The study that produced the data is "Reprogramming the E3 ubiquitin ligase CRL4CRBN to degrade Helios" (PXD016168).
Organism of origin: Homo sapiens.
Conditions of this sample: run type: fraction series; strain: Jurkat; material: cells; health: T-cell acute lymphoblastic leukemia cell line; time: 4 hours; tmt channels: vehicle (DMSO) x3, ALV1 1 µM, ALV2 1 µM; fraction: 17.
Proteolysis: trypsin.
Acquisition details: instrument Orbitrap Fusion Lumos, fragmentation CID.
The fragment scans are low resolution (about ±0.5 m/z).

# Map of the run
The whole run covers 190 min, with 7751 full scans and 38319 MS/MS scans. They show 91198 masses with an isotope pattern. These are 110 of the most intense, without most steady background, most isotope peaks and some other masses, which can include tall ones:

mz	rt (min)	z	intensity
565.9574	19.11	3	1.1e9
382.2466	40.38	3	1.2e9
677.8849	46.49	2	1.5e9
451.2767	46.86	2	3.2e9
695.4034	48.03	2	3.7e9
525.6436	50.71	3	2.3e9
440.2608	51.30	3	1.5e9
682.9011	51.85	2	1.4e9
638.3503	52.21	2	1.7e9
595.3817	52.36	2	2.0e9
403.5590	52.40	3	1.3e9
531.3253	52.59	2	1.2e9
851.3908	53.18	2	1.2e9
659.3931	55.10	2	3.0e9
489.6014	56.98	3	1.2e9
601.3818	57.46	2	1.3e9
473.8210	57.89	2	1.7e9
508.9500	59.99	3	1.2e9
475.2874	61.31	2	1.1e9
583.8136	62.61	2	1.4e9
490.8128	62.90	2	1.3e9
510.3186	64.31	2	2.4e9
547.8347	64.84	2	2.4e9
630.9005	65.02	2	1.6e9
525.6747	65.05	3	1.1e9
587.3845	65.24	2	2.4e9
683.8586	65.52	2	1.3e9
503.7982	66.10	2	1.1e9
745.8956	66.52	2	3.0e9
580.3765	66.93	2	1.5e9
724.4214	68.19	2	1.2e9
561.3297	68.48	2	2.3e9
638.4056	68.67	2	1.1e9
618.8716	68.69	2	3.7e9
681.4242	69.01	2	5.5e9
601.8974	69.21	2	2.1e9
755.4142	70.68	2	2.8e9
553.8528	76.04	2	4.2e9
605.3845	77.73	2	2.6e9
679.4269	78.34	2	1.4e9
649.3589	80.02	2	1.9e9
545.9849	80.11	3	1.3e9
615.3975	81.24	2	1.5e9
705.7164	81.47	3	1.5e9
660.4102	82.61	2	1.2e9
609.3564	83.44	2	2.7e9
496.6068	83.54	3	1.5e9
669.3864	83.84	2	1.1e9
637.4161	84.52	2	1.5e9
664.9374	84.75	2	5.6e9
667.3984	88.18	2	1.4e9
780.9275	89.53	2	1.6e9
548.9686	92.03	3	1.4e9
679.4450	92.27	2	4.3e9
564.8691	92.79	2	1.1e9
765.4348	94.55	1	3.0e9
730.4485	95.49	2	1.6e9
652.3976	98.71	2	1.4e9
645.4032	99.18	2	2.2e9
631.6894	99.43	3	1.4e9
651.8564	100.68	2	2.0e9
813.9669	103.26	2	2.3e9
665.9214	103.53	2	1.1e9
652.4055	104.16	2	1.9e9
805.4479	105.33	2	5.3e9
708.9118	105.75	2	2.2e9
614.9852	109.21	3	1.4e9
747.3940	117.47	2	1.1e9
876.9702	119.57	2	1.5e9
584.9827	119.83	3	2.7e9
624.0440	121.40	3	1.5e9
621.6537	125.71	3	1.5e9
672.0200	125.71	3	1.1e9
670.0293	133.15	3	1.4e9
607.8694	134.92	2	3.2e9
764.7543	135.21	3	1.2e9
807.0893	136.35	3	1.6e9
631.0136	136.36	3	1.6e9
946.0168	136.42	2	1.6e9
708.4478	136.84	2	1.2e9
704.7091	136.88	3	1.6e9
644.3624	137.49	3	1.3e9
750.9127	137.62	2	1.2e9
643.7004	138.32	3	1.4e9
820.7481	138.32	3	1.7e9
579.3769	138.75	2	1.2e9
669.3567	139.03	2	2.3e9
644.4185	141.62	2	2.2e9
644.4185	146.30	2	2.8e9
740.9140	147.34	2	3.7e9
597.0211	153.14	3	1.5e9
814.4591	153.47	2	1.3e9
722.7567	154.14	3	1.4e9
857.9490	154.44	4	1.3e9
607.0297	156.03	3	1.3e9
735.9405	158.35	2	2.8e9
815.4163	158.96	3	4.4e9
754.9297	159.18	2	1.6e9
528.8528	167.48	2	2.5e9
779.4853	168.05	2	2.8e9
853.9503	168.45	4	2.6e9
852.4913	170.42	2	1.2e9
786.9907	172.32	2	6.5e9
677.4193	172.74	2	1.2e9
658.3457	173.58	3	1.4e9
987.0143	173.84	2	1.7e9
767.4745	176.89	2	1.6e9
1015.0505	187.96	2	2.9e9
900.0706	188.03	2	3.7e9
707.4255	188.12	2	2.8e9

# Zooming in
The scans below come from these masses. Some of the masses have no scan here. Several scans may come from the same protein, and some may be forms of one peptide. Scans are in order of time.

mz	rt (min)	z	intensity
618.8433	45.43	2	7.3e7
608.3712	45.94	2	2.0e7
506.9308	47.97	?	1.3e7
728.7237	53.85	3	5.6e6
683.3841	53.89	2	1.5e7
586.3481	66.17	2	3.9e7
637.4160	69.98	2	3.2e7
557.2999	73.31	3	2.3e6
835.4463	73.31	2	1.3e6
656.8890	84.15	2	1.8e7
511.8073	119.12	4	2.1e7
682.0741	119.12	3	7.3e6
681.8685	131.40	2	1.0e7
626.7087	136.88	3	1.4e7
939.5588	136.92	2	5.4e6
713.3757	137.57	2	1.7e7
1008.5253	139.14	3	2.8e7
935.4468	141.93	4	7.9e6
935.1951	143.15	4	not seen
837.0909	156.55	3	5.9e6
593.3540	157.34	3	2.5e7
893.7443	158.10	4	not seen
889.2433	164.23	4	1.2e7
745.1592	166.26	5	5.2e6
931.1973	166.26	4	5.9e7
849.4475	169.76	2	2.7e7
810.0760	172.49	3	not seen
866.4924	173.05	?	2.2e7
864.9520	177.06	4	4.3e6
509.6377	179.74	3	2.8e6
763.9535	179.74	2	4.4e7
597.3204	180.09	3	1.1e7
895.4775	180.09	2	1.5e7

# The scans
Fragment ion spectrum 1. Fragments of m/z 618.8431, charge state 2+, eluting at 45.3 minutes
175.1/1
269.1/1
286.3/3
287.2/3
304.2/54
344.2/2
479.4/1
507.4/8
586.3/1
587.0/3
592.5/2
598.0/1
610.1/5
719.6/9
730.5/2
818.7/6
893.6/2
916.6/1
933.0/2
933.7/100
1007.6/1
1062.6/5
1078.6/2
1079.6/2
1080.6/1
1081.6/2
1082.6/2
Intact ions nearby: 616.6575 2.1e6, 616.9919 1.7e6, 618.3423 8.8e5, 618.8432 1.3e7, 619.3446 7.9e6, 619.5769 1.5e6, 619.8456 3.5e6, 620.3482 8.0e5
Best candidate: (+229.16)-NYIVVDER
Posterior probability: 99%
Protein: Unconventional myosin-XVIIIa (MYO18A, Q92614)
Fragment annotation:
* 286.3 = y_2-H2O+
* 304.2 = y_2+
* 344.2 = b_1+
* 479.4 = a_2+
* 507.4 = b_2+
* 592.5 = a_3+
* 610.1 = prec-H2O++
* 719.6 = b_4+
* 818.7 = b_5+
* 893.6 = y_7+
* 933.7 = b_6+
* 1062.6 = b_7+

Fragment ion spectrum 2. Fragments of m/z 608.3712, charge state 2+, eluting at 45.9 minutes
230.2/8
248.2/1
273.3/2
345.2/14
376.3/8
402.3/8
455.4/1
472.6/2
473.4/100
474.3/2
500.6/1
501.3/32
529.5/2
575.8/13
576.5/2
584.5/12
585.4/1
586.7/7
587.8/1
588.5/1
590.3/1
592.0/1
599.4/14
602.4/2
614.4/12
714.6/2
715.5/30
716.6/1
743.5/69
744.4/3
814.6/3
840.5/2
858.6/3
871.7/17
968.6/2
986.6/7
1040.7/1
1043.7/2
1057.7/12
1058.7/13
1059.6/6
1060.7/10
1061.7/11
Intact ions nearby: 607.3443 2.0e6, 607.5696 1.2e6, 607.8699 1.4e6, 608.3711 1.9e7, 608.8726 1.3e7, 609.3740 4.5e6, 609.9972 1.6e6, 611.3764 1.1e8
Best candidate: (+229.16)-DGVLEPK(+229.16)
Posterior probability: 99%
Protein: RalA-binding protein 1 (RALBP1, Q15311)
Fragment annotation:
* 345.2 = b_1+
* 376.3 = y_1+
* 402.3 = b_2+
* 473.4 = y_2+ or a_3+
* 501.3 = b_3+
* 584.5 = y_3-H2O+
* 599.4 = prec-H2O++
* 602.4 = y_3+
* 614.4 = b_4+
* 715.5 = y_4+
* 716.6 = y_4+ M+1
* 743.5 = b_5+
* 744.4 = b_5+ M+1
* 814.6 = y_5+
* 871.7 = y_6+

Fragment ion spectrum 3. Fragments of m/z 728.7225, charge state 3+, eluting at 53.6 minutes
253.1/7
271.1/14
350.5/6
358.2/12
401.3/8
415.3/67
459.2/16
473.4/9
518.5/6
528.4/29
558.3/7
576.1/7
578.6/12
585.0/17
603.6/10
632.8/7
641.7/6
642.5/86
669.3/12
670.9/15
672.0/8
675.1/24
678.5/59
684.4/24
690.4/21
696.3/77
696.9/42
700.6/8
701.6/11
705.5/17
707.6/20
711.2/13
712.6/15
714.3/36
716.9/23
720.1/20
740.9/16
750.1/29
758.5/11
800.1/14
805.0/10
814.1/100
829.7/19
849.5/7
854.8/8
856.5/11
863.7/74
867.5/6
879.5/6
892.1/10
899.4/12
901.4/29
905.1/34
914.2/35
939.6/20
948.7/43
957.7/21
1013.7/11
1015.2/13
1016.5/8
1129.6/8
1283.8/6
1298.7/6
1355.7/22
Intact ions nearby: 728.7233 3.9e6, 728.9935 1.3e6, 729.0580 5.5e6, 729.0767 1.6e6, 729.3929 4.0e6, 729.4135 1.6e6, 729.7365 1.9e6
Best candidate: (+229.16)-K(+229.16)IEPELDGSAQVTSHD
Posterior probability: 99%
Protein: Glucose-6-phosphate isomerase (GPI, P06744)
Fragment annotation:
* 253.1 = y_2-H2O+
* 271.1 = y_2+
* 358.2 = y_3+
* 415.3 = b_3++
* 459.2 = y_4+
* 528.4 = b_5++
* 558.3 = y_5+
* 585.0 = b_6++
* 642.5 = b_7++
* 669.3 = y_6-NH3+ or y_13-H2O++
* 670.9 = b_8++
* 678.5 = y_13++
* 700.6 = b_2+
* 705.5 = b_9-H2O++
* 714.3 = b_9++
* 750.1 = b_10++
* 805.0 = b_11-H2O++
* 814.1 = b_11++
* 829.7 = b_3+
* 854.8 = b_12-H2O++
* 863.7 = b_12++
* 901.4 = y_9+
* 905.1 = b_13-H2O++
* 914.2 = b_13++
* 948.7 = b_14-H2O++
* 957.7 = b_14++
* 1129.6 = y_11+
* 1283.8 = b_7+
* 1355.7 = y_13+

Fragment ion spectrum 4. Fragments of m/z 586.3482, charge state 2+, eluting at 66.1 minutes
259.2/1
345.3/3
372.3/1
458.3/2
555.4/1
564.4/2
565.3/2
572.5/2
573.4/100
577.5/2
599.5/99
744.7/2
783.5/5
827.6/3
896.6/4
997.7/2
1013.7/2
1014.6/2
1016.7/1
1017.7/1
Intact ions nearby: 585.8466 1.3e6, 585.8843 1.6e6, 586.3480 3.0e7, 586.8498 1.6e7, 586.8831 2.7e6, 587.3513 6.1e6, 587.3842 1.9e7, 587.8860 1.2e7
Best candidate: (+229.16)-DIDPIITR
Posterior probability: 99%
Protein: Integrator complex subunit 2 (INTS2, Q9H0H0)
Fragment annotation:
* 345.3 = b_1+
* 458.3 = b_2+
* 555.4 = b_3-H2O+
* 573.4 = b_3+
* 577.5 = prec-H2O++
* 599.5 = y_5+
* 783.5 = b_5+
* 827.6 = y_7+
* 896.6 = b_6+
* 997.7 = b_7+

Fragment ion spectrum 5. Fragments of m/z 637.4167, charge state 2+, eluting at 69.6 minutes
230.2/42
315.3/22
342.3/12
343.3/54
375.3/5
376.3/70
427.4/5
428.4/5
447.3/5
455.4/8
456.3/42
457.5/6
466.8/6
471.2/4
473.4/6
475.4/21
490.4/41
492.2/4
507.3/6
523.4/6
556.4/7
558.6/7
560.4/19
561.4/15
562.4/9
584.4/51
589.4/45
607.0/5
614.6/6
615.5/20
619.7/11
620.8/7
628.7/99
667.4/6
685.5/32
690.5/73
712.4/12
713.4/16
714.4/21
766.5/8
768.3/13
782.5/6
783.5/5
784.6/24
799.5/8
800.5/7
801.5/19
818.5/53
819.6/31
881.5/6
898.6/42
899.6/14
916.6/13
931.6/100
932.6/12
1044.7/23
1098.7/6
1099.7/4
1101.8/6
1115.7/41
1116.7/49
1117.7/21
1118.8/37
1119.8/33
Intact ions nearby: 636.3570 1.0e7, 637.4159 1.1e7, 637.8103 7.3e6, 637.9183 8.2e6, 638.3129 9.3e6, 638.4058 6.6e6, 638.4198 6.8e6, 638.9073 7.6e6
Best candidate: (+229.16)-ILQTVNK(+229.16)
Posterior probability: 99%
Protein: Integrator complex subunit 2 (INTS2, Q9H0H0)
Fragment annotation:
* 315.3 = a_1+
* 343.3 = b_1+
* 376.3 = y_1+
* 428.4 = a_2+
* 456.3 = b_2+
* 457.5 = b_2+ M+1
* 473.4 = y_2-NH3+
* 490.4 = y_2+
* 556.4 = a_3+
* 584.4 = b_3+
* 589.4 = y_3+
* 628.7 = prec-H2O++
* 667.4 = b_4-H2O+
* 685.5 = b_4+
* 690.5 = y_4+
* 766.5 = b_5-H2O+
* 784.6 = b_5+
* 801.5 = y_5-NH3+
* 818.5 = y_5+
* 819.6 = y_5+ M+1
* 881.5 = b_6-NH3+
* 898.6 = b_6+
* 899.6 = b_6+ M+1
* 931.6 = y_6+
* 932.6 = y_6+ M+1

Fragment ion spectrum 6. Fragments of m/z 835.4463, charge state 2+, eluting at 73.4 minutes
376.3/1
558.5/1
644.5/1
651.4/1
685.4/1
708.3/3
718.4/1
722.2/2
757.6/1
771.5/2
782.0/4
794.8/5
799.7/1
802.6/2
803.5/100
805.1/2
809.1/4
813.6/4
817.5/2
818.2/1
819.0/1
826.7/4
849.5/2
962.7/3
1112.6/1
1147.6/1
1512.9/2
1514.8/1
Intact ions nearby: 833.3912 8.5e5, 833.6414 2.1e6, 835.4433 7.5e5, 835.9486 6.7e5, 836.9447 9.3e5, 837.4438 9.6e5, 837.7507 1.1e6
Best candidate: (+229.16)-TLNC(+57.02)MIGQM(+15.99)K(+229.16)
Posterior probability: 90%
Protein: Exocyst complex component 5 (EXOC5, O00471)
Fragment annotation:
* 376.3 = y_1+
* 651.4 = y_3+
* 708.3 = y_4+
* 803.5 = y_5-H2O+
* 826.7 = prec-H2O++
* 849.5 = b_5+
* 962.7 = b_6+
* 1147.6 = b_8+

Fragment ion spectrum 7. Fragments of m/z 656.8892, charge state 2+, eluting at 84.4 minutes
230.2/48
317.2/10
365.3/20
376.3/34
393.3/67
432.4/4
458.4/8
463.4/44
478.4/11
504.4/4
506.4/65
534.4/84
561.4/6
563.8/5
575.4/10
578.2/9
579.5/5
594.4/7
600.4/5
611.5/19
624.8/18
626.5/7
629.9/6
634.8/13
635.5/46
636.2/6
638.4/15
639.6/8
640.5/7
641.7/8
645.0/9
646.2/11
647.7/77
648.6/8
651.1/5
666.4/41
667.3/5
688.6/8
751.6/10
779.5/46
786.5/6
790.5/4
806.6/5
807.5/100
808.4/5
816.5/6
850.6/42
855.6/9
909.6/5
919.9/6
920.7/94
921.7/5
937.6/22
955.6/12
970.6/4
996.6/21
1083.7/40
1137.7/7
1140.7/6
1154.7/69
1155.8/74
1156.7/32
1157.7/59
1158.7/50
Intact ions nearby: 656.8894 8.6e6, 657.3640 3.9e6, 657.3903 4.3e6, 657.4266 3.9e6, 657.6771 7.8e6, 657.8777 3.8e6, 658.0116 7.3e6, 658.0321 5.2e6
Best candidate: (+229.16)-YLC(+57.02)IASK(+229.16)
Posterior probability: 99%
Protein: Protein strawberry notch homolog 1 (SBNO1, A3KN83)
Fragment annotation:
* 365.3 = a_1+
* 376.3 = y_1+
* 393.3 = b_1+
* 463.4 = y_2+
* 478.4 = a_2+
* 506.4 = b_2+
* 534.4 = y_3+
* 638.4 = a_3+
* 647.7 = prec-H2O++
* 666.4 = b_3+
* 667.3 = b_3+ M+1
* 751.6 = a_4+
* 779.5 = b_4+
* 790.5 = y_5-NH3+
* 807.5 = y_5+
* 808.4 = y_5+ M+1
* 850.6 = b_5+
* 909.6 = a_6+
* 920.7 = y_6+
* 921.7 = y_6+ M+1
* 937.6 = b_6+

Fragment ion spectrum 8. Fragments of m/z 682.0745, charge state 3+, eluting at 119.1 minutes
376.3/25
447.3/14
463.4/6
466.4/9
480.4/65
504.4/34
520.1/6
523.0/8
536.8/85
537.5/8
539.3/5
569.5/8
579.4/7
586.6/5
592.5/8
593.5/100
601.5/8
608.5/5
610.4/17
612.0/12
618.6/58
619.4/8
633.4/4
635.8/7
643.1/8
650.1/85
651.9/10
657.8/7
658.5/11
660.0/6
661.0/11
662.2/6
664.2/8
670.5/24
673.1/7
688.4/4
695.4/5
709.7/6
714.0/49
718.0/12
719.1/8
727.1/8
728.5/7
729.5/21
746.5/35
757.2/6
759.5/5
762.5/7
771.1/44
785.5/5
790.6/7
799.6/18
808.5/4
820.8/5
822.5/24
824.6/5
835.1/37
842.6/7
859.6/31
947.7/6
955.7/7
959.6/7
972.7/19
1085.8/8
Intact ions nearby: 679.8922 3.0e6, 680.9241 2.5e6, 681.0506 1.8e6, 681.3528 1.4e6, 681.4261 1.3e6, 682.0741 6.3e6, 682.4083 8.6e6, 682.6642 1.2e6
Best candidate: (+229.16)-GHADIVHLLLQNGAK(+229.16)
Posterior probability: 99%
Protein: Kinase D-interacting substrate of 220 kDa (KIDINS220, Q9ULH0)
Fragment annotation:
* 376.3 = y_1+
* 447.3 = y_2+
* 480.4 = b_7++
* 504.4 = y_3+
* 536.8 = b_8++
* 592.5 = b_4-H2O+
* 593.5 = b_9++
* 610.4 = b_4+
* 612.0 = y_9++
* 618.6 = y_4+
* 619.4 = y_4+ M+1
* 650.1 = b_10++
* 695.4 = a_5+
* 714.0 = b_11++
* 718.0 = y_11++
* 728.5 = y_5-H2O+
* 729.5 = y_5-NH3+
* 746.5 = y_5+
* 771.1 = b_12++
* 799.6 = b_13++
* 822.5 = b_6+
* 835.1 = b_14++
* 842.6 = y_6-NH3+
* 859.6 = y_6+
* 955.7 = y_7-NH3+
* 959.6 = b_7+
* 972.7 = y_7+
* 1085.8 = y_8+

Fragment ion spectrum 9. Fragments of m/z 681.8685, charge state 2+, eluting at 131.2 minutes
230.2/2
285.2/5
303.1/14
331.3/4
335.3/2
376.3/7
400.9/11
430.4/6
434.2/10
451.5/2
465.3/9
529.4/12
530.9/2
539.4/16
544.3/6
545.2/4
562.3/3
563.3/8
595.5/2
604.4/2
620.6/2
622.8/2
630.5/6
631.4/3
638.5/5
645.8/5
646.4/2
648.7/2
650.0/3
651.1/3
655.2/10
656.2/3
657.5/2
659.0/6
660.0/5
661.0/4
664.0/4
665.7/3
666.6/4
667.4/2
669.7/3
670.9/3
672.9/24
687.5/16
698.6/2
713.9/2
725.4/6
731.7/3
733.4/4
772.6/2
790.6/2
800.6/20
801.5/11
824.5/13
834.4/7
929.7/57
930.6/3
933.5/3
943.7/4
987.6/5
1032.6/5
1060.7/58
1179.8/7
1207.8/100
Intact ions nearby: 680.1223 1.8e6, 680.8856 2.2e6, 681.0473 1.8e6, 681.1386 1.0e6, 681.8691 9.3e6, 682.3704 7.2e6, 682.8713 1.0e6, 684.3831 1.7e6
Best candidate: (+229.16)-TVVTGIEMFH
Posterior probability: 99%
Protein: Elongation factor Tu, mitochondrial (TUFM, P49411)
Fragment annotation:
* 285.2 = y_2-H2O+
* 303.1 = y_2+
* 331.3 = b_1+
* 430.4 = b_2+
* 434.2 = y_3+
* 529.4 = b_3+
* 563.3 = y_4+
* 630.5 = b_4+
* 631.4 = b_4+ M+1
* 672.9 = prec-H2O++
* 687.5 = b_5+
* 733.4 = y_6+
* 772.6 = a_6+
* 800.6 = b_6+
* 801.5 = b_6+ M+1
* 834.4 = y_7+
* 929.7 = b_7+
* 930.6 = b_7+ M+1
* 933.5 = y_8+
* 1060.7 = b_8+
* 1179.8 = a_9+
* 1207.8 = b_9+

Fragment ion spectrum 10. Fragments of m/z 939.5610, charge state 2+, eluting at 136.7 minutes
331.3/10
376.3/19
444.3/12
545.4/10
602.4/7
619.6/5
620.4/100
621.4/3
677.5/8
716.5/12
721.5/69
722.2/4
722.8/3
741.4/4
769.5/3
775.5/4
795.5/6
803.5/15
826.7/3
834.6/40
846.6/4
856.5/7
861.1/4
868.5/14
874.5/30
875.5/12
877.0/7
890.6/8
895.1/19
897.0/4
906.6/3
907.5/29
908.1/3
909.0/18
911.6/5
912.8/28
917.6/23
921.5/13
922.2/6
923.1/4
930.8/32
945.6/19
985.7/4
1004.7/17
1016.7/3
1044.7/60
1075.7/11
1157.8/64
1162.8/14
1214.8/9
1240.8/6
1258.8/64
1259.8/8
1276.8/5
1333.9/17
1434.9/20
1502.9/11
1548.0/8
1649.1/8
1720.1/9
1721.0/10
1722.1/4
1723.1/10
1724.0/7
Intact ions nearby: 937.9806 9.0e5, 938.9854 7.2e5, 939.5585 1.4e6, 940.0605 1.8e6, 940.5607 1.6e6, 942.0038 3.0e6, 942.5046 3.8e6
Best candidate: (+229.16)-TITGNSAAVITPFK(+229.16)
Posterior probability: 99%
Protein: Nucleolar and spindle-associated protein 1 (NUSAP1, Q9BXS6)
Fragment annotation:
* 331.3 = b_1+
* 376.3 = y_1+
* 444.3 = b_2+
* 545.4 = b_3+
* 620.4 = y_3+
* 621.4 = y_3+ M+1
* 716.5 = b_5+
* 721.5 = y_4+
* 775.5 = a_6+
* 803.5 = b_6+
* 834.6 = y_5+
* 846.6 = a_7+
* 856.5 = b_7-H2O+
* 874.5 = b_7+
* 875.5 = b_7+ M+1
* 930.8 = prec-H2O++
* 945.6 = b_8+
* 1004.7 = y_7+
* 1044.7 = b_9+
* 1075.7 = y_8+
* 1157.8 = b_10+
* 1162.8 = y_9+
* 1240.8 = b_11-H2O+
* 1258.8 = b_11+
* 1276.8 = y_10+
* 1333.9 = y_11+
* 1434.9 = y_12+
* 1502.9 = b_13+
* 1548.0 = y_13+

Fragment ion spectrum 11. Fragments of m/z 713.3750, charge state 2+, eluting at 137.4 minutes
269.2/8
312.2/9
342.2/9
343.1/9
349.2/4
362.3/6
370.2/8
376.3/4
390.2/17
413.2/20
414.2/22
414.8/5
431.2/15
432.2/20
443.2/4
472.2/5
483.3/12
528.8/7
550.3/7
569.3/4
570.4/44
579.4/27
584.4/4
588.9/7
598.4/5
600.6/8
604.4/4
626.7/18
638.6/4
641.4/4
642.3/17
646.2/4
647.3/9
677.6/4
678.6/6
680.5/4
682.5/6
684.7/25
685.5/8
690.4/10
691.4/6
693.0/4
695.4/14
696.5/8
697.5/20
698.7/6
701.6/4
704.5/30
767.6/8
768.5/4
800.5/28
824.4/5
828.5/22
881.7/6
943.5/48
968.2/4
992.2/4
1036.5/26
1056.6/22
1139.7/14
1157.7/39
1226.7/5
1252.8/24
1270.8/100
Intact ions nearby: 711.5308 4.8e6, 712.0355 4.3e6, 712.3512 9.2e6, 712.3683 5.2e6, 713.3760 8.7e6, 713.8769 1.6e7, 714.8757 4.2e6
Best candidate: (+229.16)-C(+57.02)PPLMDITLH
Posterior probability: 99%
Protein: Integrator complex subunit 2 (INTS2, Q9H0H0)
Fragment annotation:
* 269.2 = y_2+
* 362.3 = a_1+
* 370.2 = y_3+
* 390.2 = b_1+
* 483.3 = y_4+
* 584.4 = b_3+
* 598.4 = y_5+
* 680.5 = b_4-NH3+
* 697.5 = b_4+
* 704.5 = prec-H2O++
* 800.5 = a_5+
* 824.4 = y_7-H2O+
* 828.5 = b_5+
* 943.5 = b_6+
* 1036.5 = y_9+
* 1056.6 = b_7+
* 1139.7 = b_8-H2O+
* 1157.7 = b_8+
* 1252.8 = b_9-H2O+
* 1270.8 = b_9+

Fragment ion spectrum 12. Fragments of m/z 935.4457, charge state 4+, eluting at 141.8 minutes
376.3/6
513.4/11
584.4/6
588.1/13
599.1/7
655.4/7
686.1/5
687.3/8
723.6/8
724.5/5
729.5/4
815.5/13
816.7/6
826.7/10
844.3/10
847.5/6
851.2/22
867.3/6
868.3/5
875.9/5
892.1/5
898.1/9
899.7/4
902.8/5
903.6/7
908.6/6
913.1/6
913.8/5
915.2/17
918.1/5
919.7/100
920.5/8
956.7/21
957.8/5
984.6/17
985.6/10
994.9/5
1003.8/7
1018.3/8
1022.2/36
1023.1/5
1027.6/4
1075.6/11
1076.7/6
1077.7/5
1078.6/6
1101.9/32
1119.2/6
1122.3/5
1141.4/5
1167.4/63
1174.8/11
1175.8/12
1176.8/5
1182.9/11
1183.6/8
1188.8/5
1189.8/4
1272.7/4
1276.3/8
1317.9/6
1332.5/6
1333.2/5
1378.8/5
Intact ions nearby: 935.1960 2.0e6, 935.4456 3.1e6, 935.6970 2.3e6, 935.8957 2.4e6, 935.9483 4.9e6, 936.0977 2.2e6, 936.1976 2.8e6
Best candidate: (+229.16)-LQSEC(+57.02)HPDTC(+57.02)TQM(+15.99)TATEQWIFLC(+57.02)AAHK(+229.16) selected as M+1
Posterior probability: 55%
Next best: (+229.16)-LQSEC(+57.02)HPDTC(+57.02)TQ(+0.98)M(+15.99)TATEQWIFLC(+57.02)AAHK(+229.16) - 30%
The 1 Da shift has two readings: isotope or deamidation.
Protein: MOB-like protein phocein (MOB4, Q9Y3A3)
Fragment annotation, taking the likeliest candidate:
* 376.3 = y_1+
* 513.4 = y_2+
* 584.4 = y_3+
* 687.3 = b_4+
* 729.5 = b_10++
* 815.5 = y_5+
* 844.3 = b_12++
* 847.5 = b_5+
* 902.8 = y_13++
* 984.6 = b_6+
* 985.6 = b_6+ M+1
* 1075.6 = y_7+
* 1076.7 = y_7+ M+1
* 1141.4 = y_17++
* 1182.9 = b_18++
* 1188.8 = y_8+
* 1189.8 = y_8+ M+1

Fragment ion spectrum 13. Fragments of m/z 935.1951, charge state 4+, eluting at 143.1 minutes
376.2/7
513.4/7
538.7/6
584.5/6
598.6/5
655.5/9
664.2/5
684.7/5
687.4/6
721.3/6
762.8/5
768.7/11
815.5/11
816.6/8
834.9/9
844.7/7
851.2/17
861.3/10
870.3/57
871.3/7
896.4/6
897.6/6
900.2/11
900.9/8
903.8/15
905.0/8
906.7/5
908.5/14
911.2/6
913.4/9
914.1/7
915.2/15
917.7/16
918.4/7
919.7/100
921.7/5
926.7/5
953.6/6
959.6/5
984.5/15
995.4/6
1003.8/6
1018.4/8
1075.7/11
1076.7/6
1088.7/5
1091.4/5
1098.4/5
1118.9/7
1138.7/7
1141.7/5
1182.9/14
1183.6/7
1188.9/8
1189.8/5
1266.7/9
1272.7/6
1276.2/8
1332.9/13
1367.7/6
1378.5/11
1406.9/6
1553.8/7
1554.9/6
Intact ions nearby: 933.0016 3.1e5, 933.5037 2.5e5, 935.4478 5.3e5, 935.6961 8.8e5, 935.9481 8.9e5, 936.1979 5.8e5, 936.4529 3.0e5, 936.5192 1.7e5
Best candidate: (+229.16)-LQSEC(+57.02)HPDTC(+57.02)TQM(+15.99)TATEQWIFLC(+57.02)AAHK(+229.16)
Posterior probability: 99%
Protein: MOB-like protein phocein (MOB4, Q9Y3A3)
Fragment annotation:
* 376.2 = y_1+
* 513.4 = y_2+
* 584.5 = y_3+
* 655.5 = y_4+
* 687.4 = b_4+
* 815.5 = y_5+
* 908.5 = b_13-H2O++
* 917.7 = b_13++
* 984.5 = b_6+
* 1003.8 = b_15++
* 1075.7 = y_7+
* 1076.7 = y_7+ M+1
* 1182.9 = b_18++
* 1188.9 = y_8+
* 1189.8 = y_8+ M+1
* 1266.7 = b_19-H2O++

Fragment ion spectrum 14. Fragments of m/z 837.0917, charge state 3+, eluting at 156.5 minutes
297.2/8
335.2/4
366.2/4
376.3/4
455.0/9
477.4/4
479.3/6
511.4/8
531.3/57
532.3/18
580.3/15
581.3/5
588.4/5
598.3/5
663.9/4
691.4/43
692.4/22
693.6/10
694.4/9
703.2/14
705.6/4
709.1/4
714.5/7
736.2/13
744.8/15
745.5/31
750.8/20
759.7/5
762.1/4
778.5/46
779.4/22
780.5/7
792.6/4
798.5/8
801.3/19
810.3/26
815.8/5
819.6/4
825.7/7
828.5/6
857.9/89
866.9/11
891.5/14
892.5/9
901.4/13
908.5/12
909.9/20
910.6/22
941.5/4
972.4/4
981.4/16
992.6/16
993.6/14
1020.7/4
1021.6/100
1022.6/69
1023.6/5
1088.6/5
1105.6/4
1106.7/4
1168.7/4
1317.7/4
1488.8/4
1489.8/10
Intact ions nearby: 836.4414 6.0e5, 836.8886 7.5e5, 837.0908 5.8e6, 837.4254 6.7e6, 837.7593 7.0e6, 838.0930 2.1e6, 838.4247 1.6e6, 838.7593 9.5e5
Best candidate: (+229.16)-C(+57.02)LQNYIPAQSLTLSC(+57.02)PVC(+57.02)R
Posterior probability: 99%
Protein: Tripartite motif-containing protein 3 (TRIM3, O75382)
Fragment annotation:
* 335.2 = y_2+
* 455.0 = b_5++
* 511.4 = b_6++
* 531.3 = y_4+
* 532.3 = y_4+ M+1
* 691.4 = y_5+
* 692.4 = y_5+ M+1
* 703.2 = b_10++
* 736.2 = y_13-H2O++
* 744.8 = y_13++
* 745.5 = b_4+
* 759.7 = b_11++
* 778.5 = y_6+
* 779.4 = y_6+ M+1
* 792.6 = y_14-H2O++
* 801.3 = y_14++ or b_12-H2O++
* 810.3 = b_12++
* 857.9 = b_13-H2O++
* 866.9 = b_13++
* 891.5 = y_7+
* 892.5 = y_7+ M+1
* 908.5 = b_5+
* 909.9 = b_14++
* 981.4 = b_15-H2O++
* 992.6 = y_8+
* 1021.6 = b_6+
* 1022.6 = b_6+ M+1
* 1105.6 = y_9+
* 1317.7 = b_9+
* 1488.8 = y_13+

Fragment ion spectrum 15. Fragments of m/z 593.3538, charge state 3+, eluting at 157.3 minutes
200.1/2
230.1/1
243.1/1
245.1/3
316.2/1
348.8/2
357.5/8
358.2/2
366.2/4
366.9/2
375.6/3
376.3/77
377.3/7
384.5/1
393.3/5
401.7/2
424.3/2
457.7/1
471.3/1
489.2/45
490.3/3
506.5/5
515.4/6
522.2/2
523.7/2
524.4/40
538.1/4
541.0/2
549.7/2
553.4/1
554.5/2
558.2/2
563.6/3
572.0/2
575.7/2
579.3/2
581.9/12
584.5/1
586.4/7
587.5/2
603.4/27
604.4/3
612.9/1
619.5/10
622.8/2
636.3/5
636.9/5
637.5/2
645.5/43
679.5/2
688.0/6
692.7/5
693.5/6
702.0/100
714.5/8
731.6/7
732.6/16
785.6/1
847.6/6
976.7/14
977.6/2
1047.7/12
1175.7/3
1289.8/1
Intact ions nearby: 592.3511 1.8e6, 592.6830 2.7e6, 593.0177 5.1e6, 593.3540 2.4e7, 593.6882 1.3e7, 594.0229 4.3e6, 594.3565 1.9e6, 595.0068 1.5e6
Best candidate: (+229.16)-YLILDEAQNIK(+229.16)
Posterior probability: 99%
Protein: Helicase SRCAP (SRCAP, Q6ZRS2)
Fragment annotation:
* 366.2 = y_4++
* 376.3 = y_1+
* 377.3 = y_1+ M+1
* 393.3 = b_1+
* 401.7 = y_5++
* 424.3 = b_5++
* 489.2 = b_6++
* 506.5 = b_2+
* 586.4 = y_3-NH3+
* 587.5 = y_3-NH3+ M+1
* 603.4 = y_3+
* 604.4 = y_3+ M+1
* 619.5 = b_3+
* 645.5 = b_9++
* 702.0 = b_10++
* 731.6 = y_4+
* 732.6 = b_4+
* 847.6 = b_5+
* 976.7 = b_6+
* 977.6 = b_6+ M+1
* 1047.7 = b_7+
* 1175.7 = b_8+
* 1289.8 = b_9+

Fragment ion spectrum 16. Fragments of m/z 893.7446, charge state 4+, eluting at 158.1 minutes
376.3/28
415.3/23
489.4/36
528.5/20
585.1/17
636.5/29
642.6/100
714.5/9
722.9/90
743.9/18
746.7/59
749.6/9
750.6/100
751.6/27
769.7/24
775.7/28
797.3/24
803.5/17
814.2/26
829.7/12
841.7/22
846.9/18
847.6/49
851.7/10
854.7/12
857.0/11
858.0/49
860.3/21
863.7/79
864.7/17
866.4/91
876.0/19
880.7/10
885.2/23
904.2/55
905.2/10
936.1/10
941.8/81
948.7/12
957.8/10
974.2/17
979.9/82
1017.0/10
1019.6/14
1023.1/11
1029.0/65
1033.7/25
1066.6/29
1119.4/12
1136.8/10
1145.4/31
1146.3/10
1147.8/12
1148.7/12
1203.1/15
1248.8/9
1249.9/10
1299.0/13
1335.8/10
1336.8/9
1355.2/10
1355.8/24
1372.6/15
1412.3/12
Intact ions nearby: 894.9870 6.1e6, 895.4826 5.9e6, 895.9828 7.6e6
Relative to scan 3, this peptide measures about 1387.80 Da heavier. The peaks in common include that scan's b_3+, b_3++, b_5++, b_6++, b_7++, b_9++, b_11++ and b_14++. Moved by the same mass, divided by the ion's charge: scan 3's y_13++ to 1372.6 (y_24++ here).
Best candidate: (+229.16)-K(+229.16)IEPELDGSAQVTSHDASTNGLINFIK(+229.16)
Posterior probability: 99%
Protein: Glucose-6-phosphate isomerase (GPI, P06744)
Fragment annotation:
* 376.3 = y_1+
* 415.3 = b_3++
* 489.4 = y_2+
* 528.5 = b_5++
* 585.1 = b_6++
* 636.5 = y_3+
* 642.6 = b_7++
* 714.5 = b_9++
* 722.9 = b_16+++
* 746.7 = b_17+++
* 750.6 = y_4+
* 751.6 = y_4+ M+1
* 814.2 = b_11++
* 829.7 = b_3+
* 847.6 = b_20+++
* 863.7 = y_5+
* 864.7 = y_5+ M+1
* 866.4 = b_21+++
* 904.2 = b_22+++
* 941.8 = b_23+++
* 948.7 = b_14-H2O++
* 957.8 = b_14++
* 979.9 = b_24+++
* 1033.7 = y_7+
* 1066.6 = b_26+++
* 1119.4 = b_17++
* 1145.4 = y_20++
* 1147.8 = y_8+
* 1248.8 = y_9+
* 1299.0 = b_21++
* 1335.8 = y_10+
* 1336.8 = y_10+ M+1
* 1355.2 = b_22++
* 1372.6 = y_24++

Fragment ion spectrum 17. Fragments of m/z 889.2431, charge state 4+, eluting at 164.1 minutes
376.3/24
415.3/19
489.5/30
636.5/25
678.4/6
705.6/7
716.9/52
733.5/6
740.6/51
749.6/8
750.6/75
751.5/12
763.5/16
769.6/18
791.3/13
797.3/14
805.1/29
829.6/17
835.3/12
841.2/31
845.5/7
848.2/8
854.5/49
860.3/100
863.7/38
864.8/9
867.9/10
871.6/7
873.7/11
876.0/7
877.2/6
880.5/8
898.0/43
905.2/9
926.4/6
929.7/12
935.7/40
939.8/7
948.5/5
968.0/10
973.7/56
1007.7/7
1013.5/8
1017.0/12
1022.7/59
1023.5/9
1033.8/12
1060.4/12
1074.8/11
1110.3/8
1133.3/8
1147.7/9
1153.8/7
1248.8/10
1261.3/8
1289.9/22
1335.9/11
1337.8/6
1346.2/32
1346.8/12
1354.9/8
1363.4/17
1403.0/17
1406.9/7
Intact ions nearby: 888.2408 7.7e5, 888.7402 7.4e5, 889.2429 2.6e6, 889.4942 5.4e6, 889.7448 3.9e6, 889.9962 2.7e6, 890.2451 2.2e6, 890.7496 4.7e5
Best candidate: (+229.16)-K(+229.16)IEPELD(-18.01)GSAQVTSHDASTNGLINFIK(+229.16)
Posterior probability: 45%
Next best: (+229.16)-K(+229.16)IEPELDGS(-18.01)AQVTSHDASTNGLINFIK(+229.16) - 25%; (+229.16)-K(+229.16)IEPE(-18.01)LDGSAQVTSHDASTNGLINFIK(+229.16) - 15%
Positional isomers that this scan does not fully resolve.
Protein: Glucose-6-phosphate isomerase (GPI, P06744)
Fragment annotation, taking the likeliest candidate:
* 376.3 = y_1+
* 415.3 = b_3++
* 489.5 = y_2+
* 636.5 = y_3+
* 705.6 = b_9++
* 716.9 = b_16+++
* 733.5 = y_4-NH3+
* 740.6 = b_17+++
* 750.6 = y_4+
* 751.5 = y_4+ M+1
* 769.6 = b_18+++
* 805.1 = b_11++
* 829.6 = b_3+
* 841.2 = b_20+++
* 860.3 = b_21+++
* 863.7 = y_5+
* 864.8 = y_5+ M+1
* 873.7 = y_14++
* 898.0 = b_22+++
* 905.2 = b_13++
* 935.7 = b_23+++
* 939.8 = b_14-H2O++
* 948.5 = b_14++
* 973.7 = y_16++
* 1022.7 = b_25+++
* 1033.8 = y_7+
* 1060.4 = b_26+++
* 1074.8 = b_16++
* 1110.3 = b_17++
* 1147.7 = y_8+
* 1153.8 = b_18++
* 1248.8 = y_9+
* 1261.3 = b_20++
* 1289.9 = b_21++
* 1335.9 = y_10+
* 1346.2 = b_22++
* 1363.4 = y_24++
* 1403.0 = b_23++
* 1406.9 = y_11+

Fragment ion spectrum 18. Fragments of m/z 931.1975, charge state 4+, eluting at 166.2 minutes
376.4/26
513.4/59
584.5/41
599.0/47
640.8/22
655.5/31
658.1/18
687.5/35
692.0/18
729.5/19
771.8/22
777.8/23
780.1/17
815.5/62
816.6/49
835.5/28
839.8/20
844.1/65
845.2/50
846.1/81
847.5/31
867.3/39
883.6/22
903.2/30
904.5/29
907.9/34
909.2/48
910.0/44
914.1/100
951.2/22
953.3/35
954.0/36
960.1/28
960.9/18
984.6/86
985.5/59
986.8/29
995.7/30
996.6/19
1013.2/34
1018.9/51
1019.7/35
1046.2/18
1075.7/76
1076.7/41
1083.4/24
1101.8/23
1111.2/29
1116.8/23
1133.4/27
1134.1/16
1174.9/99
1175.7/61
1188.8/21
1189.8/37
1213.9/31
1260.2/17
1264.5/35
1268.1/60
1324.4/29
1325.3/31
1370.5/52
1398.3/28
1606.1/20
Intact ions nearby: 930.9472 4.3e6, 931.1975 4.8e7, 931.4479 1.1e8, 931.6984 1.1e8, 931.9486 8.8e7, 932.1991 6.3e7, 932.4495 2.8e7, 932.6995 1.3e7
Relative to scan 13, the neutral mass is about 15.99 Da lighter. The peaks in common include that scan's b_6+, y_1+, y_2+, y_3+, y_4+, y_5+, y_7+ and y_8+. Moved by the same mass, divided by the ion's charge: that scan's b_15++ to 995.7, b_18++ to 1174.9.
Best candidate: (+229.16)-LQSEC(+57.02)HPDTC(+57.02)TQMTATEQWIFLC(+57.02)AAHK(+229.16)
Posterior probability: 99%
Protein: MOB-like protein phocein (MOB4, Q9Y3A3)
Fragment annotation:
* 376.4 = y_1+
* 513.4 = y_2+
* 584.5 = y_3+
* 599.0 = b_8++
* 655.5 = y_4+
* 687.5 = b_4+
* 729.5 = b_10++
* 780.1 = b_11++
* 815.5 = y_5+
* 844.1 = b_12++
* 847.5 = b_5+
* 951.2 = b_14-H2O++
* 953.3 = y_14++
* 960.1 = b_14++
* 984.6 = b_6+
* 985.5 = b_6+ M+1
* 986.8 = b_15-H2O++
* 995.7 = b_15++
* 1018.9 = y_15++
* 1046.2 = b_16++
* 1075.7 = y_7+
* 1076.7 = y_7+ M+1
* 1101.8 = b_17-H2O++
* 1133.4 = y_17++
* 1174.9 = b_18++
* 1188.8 = y_8+
* 1324.4 = b_20++

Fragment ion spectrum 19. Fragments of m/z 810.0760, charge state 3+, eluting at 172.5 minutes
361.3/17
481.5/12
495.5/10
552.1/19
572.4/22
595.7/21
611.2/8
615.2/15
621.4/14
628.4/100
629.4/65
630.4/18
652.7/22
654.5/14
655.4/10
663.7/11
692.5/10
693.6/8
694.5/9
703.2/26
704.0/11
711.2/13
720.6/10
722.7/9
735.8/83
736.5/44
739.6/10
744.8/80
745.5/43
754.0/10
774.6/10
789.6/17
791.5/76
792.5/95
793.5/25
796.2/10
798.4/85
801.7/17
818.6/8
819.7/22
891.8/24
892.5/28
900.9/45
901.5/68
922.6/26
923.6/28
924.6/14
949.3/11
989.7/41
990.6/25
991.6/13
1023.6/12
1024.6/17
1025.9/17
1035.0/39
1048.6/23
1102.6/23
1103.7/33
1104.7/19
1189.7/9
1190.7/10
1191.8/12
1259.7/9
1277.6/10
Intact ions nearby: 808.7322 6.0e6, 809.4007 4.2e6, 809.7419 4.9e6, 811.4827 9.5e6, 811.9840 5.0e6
Best candidate: (+229.16)-DLYANTVLSGGST(-18.01)M(+15.99)YPGIADR
Posterior probability: 20%
Next best: (+229.16)-DLYANTVLSGGS(-18.01)TM(+15.99)YPGIADR - 10%; (+229.16)-DLYANTVLS(-18.01)GGSTM(+15.99)YPGIADR - 5%
Positional isomers that this scan does not fully resolve.
Protein: Beta-actin-like protein 2 (ACTBL2, Q562R1), if the peptide is right
Fragment annotation, taking the likeliest candidate:
* 361.3 = y_3+
* 621.4 = b_3+
* 628.4 = y_6+
* 692.5 = b_4+
* 791.5 = y_7+
* 819.7 = b_14++
* 900.9 = b_15++
* 1035.0 = b_18++
* 1102.6 = b_8-NH3+
* 1189.7 = b_9-NH3+

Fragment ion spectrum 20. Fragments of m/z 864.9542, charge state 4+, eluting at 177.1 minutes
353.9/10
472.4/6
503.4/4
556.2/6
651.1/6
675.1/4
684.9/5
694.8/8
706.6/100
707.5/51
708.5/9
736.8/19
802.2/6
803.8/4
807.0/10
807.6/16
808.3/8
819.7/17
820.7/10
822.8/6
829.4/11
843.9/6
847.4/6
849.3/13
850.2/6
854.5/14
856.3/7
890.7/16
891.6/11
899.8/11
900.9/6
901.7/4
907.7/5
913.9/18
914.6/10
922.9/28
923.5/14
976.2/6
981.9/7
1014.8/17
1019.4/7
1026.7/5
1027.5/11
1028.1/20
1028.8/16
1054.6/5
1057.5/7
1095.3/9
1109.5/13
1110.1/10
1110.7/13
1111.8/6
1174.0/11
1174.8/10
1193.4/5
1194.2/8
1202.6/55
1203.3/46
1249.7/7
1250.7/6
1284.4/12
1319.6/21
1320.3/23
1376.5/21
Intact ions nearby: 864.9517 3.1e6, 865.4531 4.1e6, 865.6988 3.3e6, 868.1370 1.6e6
Best candidate: (+229.16)-TTGIVM(+31.99)DSGDGVTHIVPIYEGYALPHAILR
Posterior probability: 80%
Protein: Beta-actin-like protein 2 (ACTBL2, Q562R1), if the peptide is right
Fragment annotation:
* 353.9 = y_6++
* 472.4 = y_4+
* 556.2 = y_10++
* 706.6 = y_6+
* 707.5 = y_6+ M+1
* 807.0 = y_14++
* 819.7 = y_7+
* 820.7 = y_7+ M+1
* 890.7 = y_8+
* 891.6 = y_8+ M+1
* 922.9 = b_16++
* 981.9 = y_17++
* 1028.1 = b_18++
* 1095.3 = b_29+++
* 1110.1 = b_19++ or y_20++
* 1110.7 = y_10+
* 1111.8 = y_10+ M+1
* 1174.0 = b_20++
* 1202.6 = b_21++
* 1284.4 = b_22++
* 1319.6 = b_23++
* 1376.5 = b_24++

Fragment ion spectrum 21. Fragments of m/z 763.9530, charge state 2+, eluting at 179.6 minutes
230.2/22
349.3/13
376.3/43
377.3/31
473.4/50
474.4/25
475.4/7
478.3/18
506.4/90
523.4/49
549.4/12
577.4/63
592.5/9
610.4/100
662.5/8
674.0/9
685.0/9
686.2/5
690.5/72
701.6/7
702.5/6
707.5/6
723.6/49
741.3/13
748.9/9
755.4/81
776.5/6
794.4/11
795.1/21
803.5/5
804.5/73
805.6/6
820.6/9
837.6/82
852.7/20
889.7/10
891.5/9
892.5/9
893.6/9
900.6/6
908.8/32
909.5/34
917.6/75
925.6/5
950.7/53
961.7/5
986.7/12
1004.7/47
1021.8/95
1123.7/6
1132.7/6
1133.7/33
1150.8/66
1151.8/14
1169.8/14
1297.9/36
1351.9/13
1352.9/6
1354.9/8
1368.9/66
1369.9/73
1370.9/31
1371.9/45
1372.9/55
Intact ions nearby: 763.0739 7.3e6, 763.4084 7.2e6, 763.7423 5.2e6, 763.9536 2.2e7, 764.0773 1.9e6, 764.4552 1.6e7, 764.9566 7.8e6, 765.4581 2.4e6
Best candidate: (+229.16)-FEALNLSFK(+229.16)
Posterior probability: 99%
Protein: POU domain, class 2, transcription factor 1 (POU2F1, P14859) (or a close relative)
Fragment annotation:
* 349.3 = a_1+
* 376.3 = y_1+
* 478.3 = a_2+
* 506.4 = b_2+
* 523.4 = y_2+
* 549.4 = a_3+
* 577.4 = b_3+
* 592.5 = y_3-H2O+
* 610.4 = y_3+
* 662.5 = a_4+
* 690.5 = b_4+
* 723.6 = y_4+
* 755.4 = prec-H2O++
* 776.5 = a_5+
* 804.5 = b_5+
* 805.6 = b_5+ M+1
* 820.6 = y_5-NH3+
* 837.6 = y_5+
* 889.7 = a_6+
* 900.6 = b_6-NH3+
* 917.6 = b_6+
* 950.7 = y_6+
* 986.7 = b_7-H2O+
* 1004.7 = b_7+
* 1021.8 = y_7+
* 1123.7 = a_8+
* 1132.7 = y_8-H2O+
* 1133.7 = b_8-H2O+ or y_8-NH3+
* 1150.8 = y_8+
* 1151.8 = b_8+

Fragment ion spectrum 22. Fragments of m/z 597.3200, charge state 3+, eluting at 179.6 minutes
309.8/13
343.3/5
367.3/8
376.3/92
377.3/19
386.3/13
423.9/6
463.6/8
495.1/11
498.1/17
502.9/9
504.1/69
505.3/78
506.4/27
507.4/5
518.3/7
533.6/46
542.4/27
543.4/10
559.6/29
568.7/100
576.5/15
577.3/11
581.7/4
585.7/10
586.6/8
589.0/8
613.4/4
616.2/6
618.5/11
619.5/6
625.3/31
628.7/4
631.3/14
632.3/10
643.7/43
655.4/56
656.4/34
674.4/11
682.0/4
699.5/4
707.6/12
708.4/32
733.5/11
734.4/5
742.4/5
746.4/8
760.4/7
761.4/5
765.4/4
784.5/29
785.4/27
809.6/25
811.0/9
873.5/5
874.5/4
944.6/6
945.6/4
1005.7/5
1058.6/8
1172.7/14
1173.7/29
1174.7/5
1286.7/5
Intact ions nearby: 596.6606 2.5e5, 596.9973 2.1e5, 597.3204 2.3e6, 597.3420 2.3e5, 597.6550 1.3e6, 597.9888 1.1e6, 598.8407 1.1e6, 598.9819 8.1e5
Best candidate: AVEELLEC(+57.02)LDLEK(+229.16)
Posterior probability: 99%
Protein: Unconventional myosin-XVIIIa (MYO18A, Q92614)
Fragment annotation:
* 309.8 = y_3++
* 367.3 = y_4++
* 376.3 = y_1+
* 377.3 = y_1+ M+1
* 423.9 = y_5++
* 504.1 = y_6++
* 505.3 = y_2+
* 506.4 = y_2+ M+1
* 542.4 = b_5+
* 543.4 = b_5+ M+1
* 568.7 = y_7++
* 618.5 = y_3+
* 619.5 = y_3+ M+1
* 643.7 = b_11++
* 655.4 = b_6+
* 733.5 = y_4+
* 734.4 = y_4+ M+1
* 784.5 = b_7+
* 944.6 = b_8+
* 945.6 = b_8+ M+1
* 1172.7 = b_10+

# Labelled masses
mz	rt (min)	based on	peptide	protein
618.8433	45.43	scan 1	(+229.16)-NYIVVDER	MYO18A
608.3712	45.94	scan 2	(+229.16)-DGVLEPK(+229.16)	RALBP1
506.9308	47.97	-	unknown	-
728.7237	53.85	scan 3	(+229.16)-K(+229.16)IEPELDGSAQVTSHD	GPI
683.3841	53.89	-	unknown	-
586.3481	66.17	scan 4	(+229.16)-DIDPIITR	INTS2
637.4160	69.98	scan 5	(+229.16)-ILQTVNK(+229.16)	INTS2
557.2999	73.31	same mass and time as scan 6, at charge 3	(+229.16)-TLNC(+57.02)MIGQM(+15.99)K(+229.16)	EXOC5
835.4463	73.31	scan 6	(+229.16)-TLNC(+57.02)MIGQM(+15.99)K(+229.16)	EXOC5
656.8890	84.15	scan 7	(+229.16)-YLC(+57.02)IASK(+229.16)	SBNO1
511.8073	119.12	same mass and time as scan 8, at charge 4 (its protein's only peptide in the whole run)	(+229.16)-GHADIVHLLLQNGAK(+229.16)	KIDINS220 (rests on one peptide)
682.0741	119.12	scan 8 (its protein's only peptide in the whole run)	(+229.16)-GHADIVHLLLQNGAK(+229.16)	KIDINS220 (rests on one peptide)
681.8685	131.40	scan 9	(+229.16)-TVVTGIEMFH	TUFM
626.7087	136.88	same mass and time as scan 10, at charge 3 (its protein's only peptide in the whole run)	(+229.16)-TITGNSAAVITPFK(+229.16)	NUSAP1 (rests on one peptide)
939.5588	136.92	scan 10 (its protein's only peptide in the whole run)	(+229.16)-TITGNSAAVITPFK(+229.16)	NUSAP1 (rests on one peptide)
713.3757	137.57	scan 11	(+229.16)-C(+57.02)PPLMDITLH	INTS2
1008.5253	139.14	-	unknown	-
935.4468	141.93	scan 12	(+229.16)-LQSEC(+57.02)HPDTC(+57.02)TQM(+15.99)TATEQWIFLC(+57.02)AAHK(+229.16) selected as M+1 (uncertain)	MOB4
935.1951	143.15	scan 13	(+229.16)-LQSEC(+57.02)HPDTC(+57.02)TQM(+15.99)TATEQWIFLC(+57.02)AAHK(+229.16)	MOB4
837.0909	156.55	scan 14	(+229.16)-C(+57.02)LQNYIPAQSLTLSC(+57.02)PVC(+57.02)R	TRIM3
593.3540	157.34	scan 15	(+229.16)-YLILDEAQNIK(+229.16)	SRCAP
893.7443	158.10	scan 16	(+229.16)-K(+229.16)IEPELDGSAQVTSHDASTNGLINFIK(+229.16)	GPI
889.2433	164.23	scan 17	(+229.16)-K(+229.16)IEPELD(-18.01)GSAQVTSHDASTNGLINFIK(+229.16) (site uncertain)	GPI
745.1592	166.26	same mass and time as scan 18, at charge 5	(+229.16)-LQSEC(+57.02)HPDTC(+57.02)TQMTATEQWIFLC(+57.02)AAHK(+229.16)	MOB4
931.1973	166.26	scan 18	(+229.16)-LQSEC(+57.02)HPDTC(+57.02)TQMTATEQWIFLC(+57.02)AAHK(+229.16)	MOB4
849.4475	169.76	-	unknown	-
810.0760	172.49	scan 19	(+229.16)-DLYANTVLSGGST(-18.01)M(+15.99)YPGIADR (only a guess)	ACTBL2, if the peptide is right
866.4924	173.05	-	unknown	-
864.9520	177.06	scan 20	(+229.16)-TTGIVM(+31.99)DSGDGVTHIVPIYEGYALPHAILR (uncertain)	ACTBL2, if the peptide is right
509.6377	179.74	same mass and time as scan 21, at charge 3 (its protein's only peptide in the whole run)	(+229.16)-FEALNLSFK(+229.16)	POU2F1 (or a close relative) (rests on one peptide)
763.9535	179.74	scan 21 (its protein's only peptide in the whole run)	(+229.16)-FEALNLSFK(+229.16)	POU2F1 (or a close relative) (rests on one peptide)
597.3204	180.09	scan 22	AVEELLEC(+57.02)LDLEK(+229.16)	MYO18A
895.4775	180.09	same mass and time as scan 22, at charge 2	AVEELLEC(+57.02)LDLEK(+229.16)	MYO18A

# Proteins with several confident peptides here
- Scans 1 and 22: 2 peptides of Unconventional myosin-XVIIIa (MYO18A, Q92614). These scans cover residues 1139-1146 and 1148-1160 of its 2054 residues.
- Scans 3, 16 and 17: 2 peptides of Glucose-6-phosphate isomerase (GPI, P06744). These scans cover residues 524-550 of its 558 residues.
- Scans 4, 5 and 11: 3 peptides of Integrator complex subunit 2 (INTS2, Q9H0H0). These scans cover residues 809-815, 870-879 and 1142-1149 of its 1204 residues.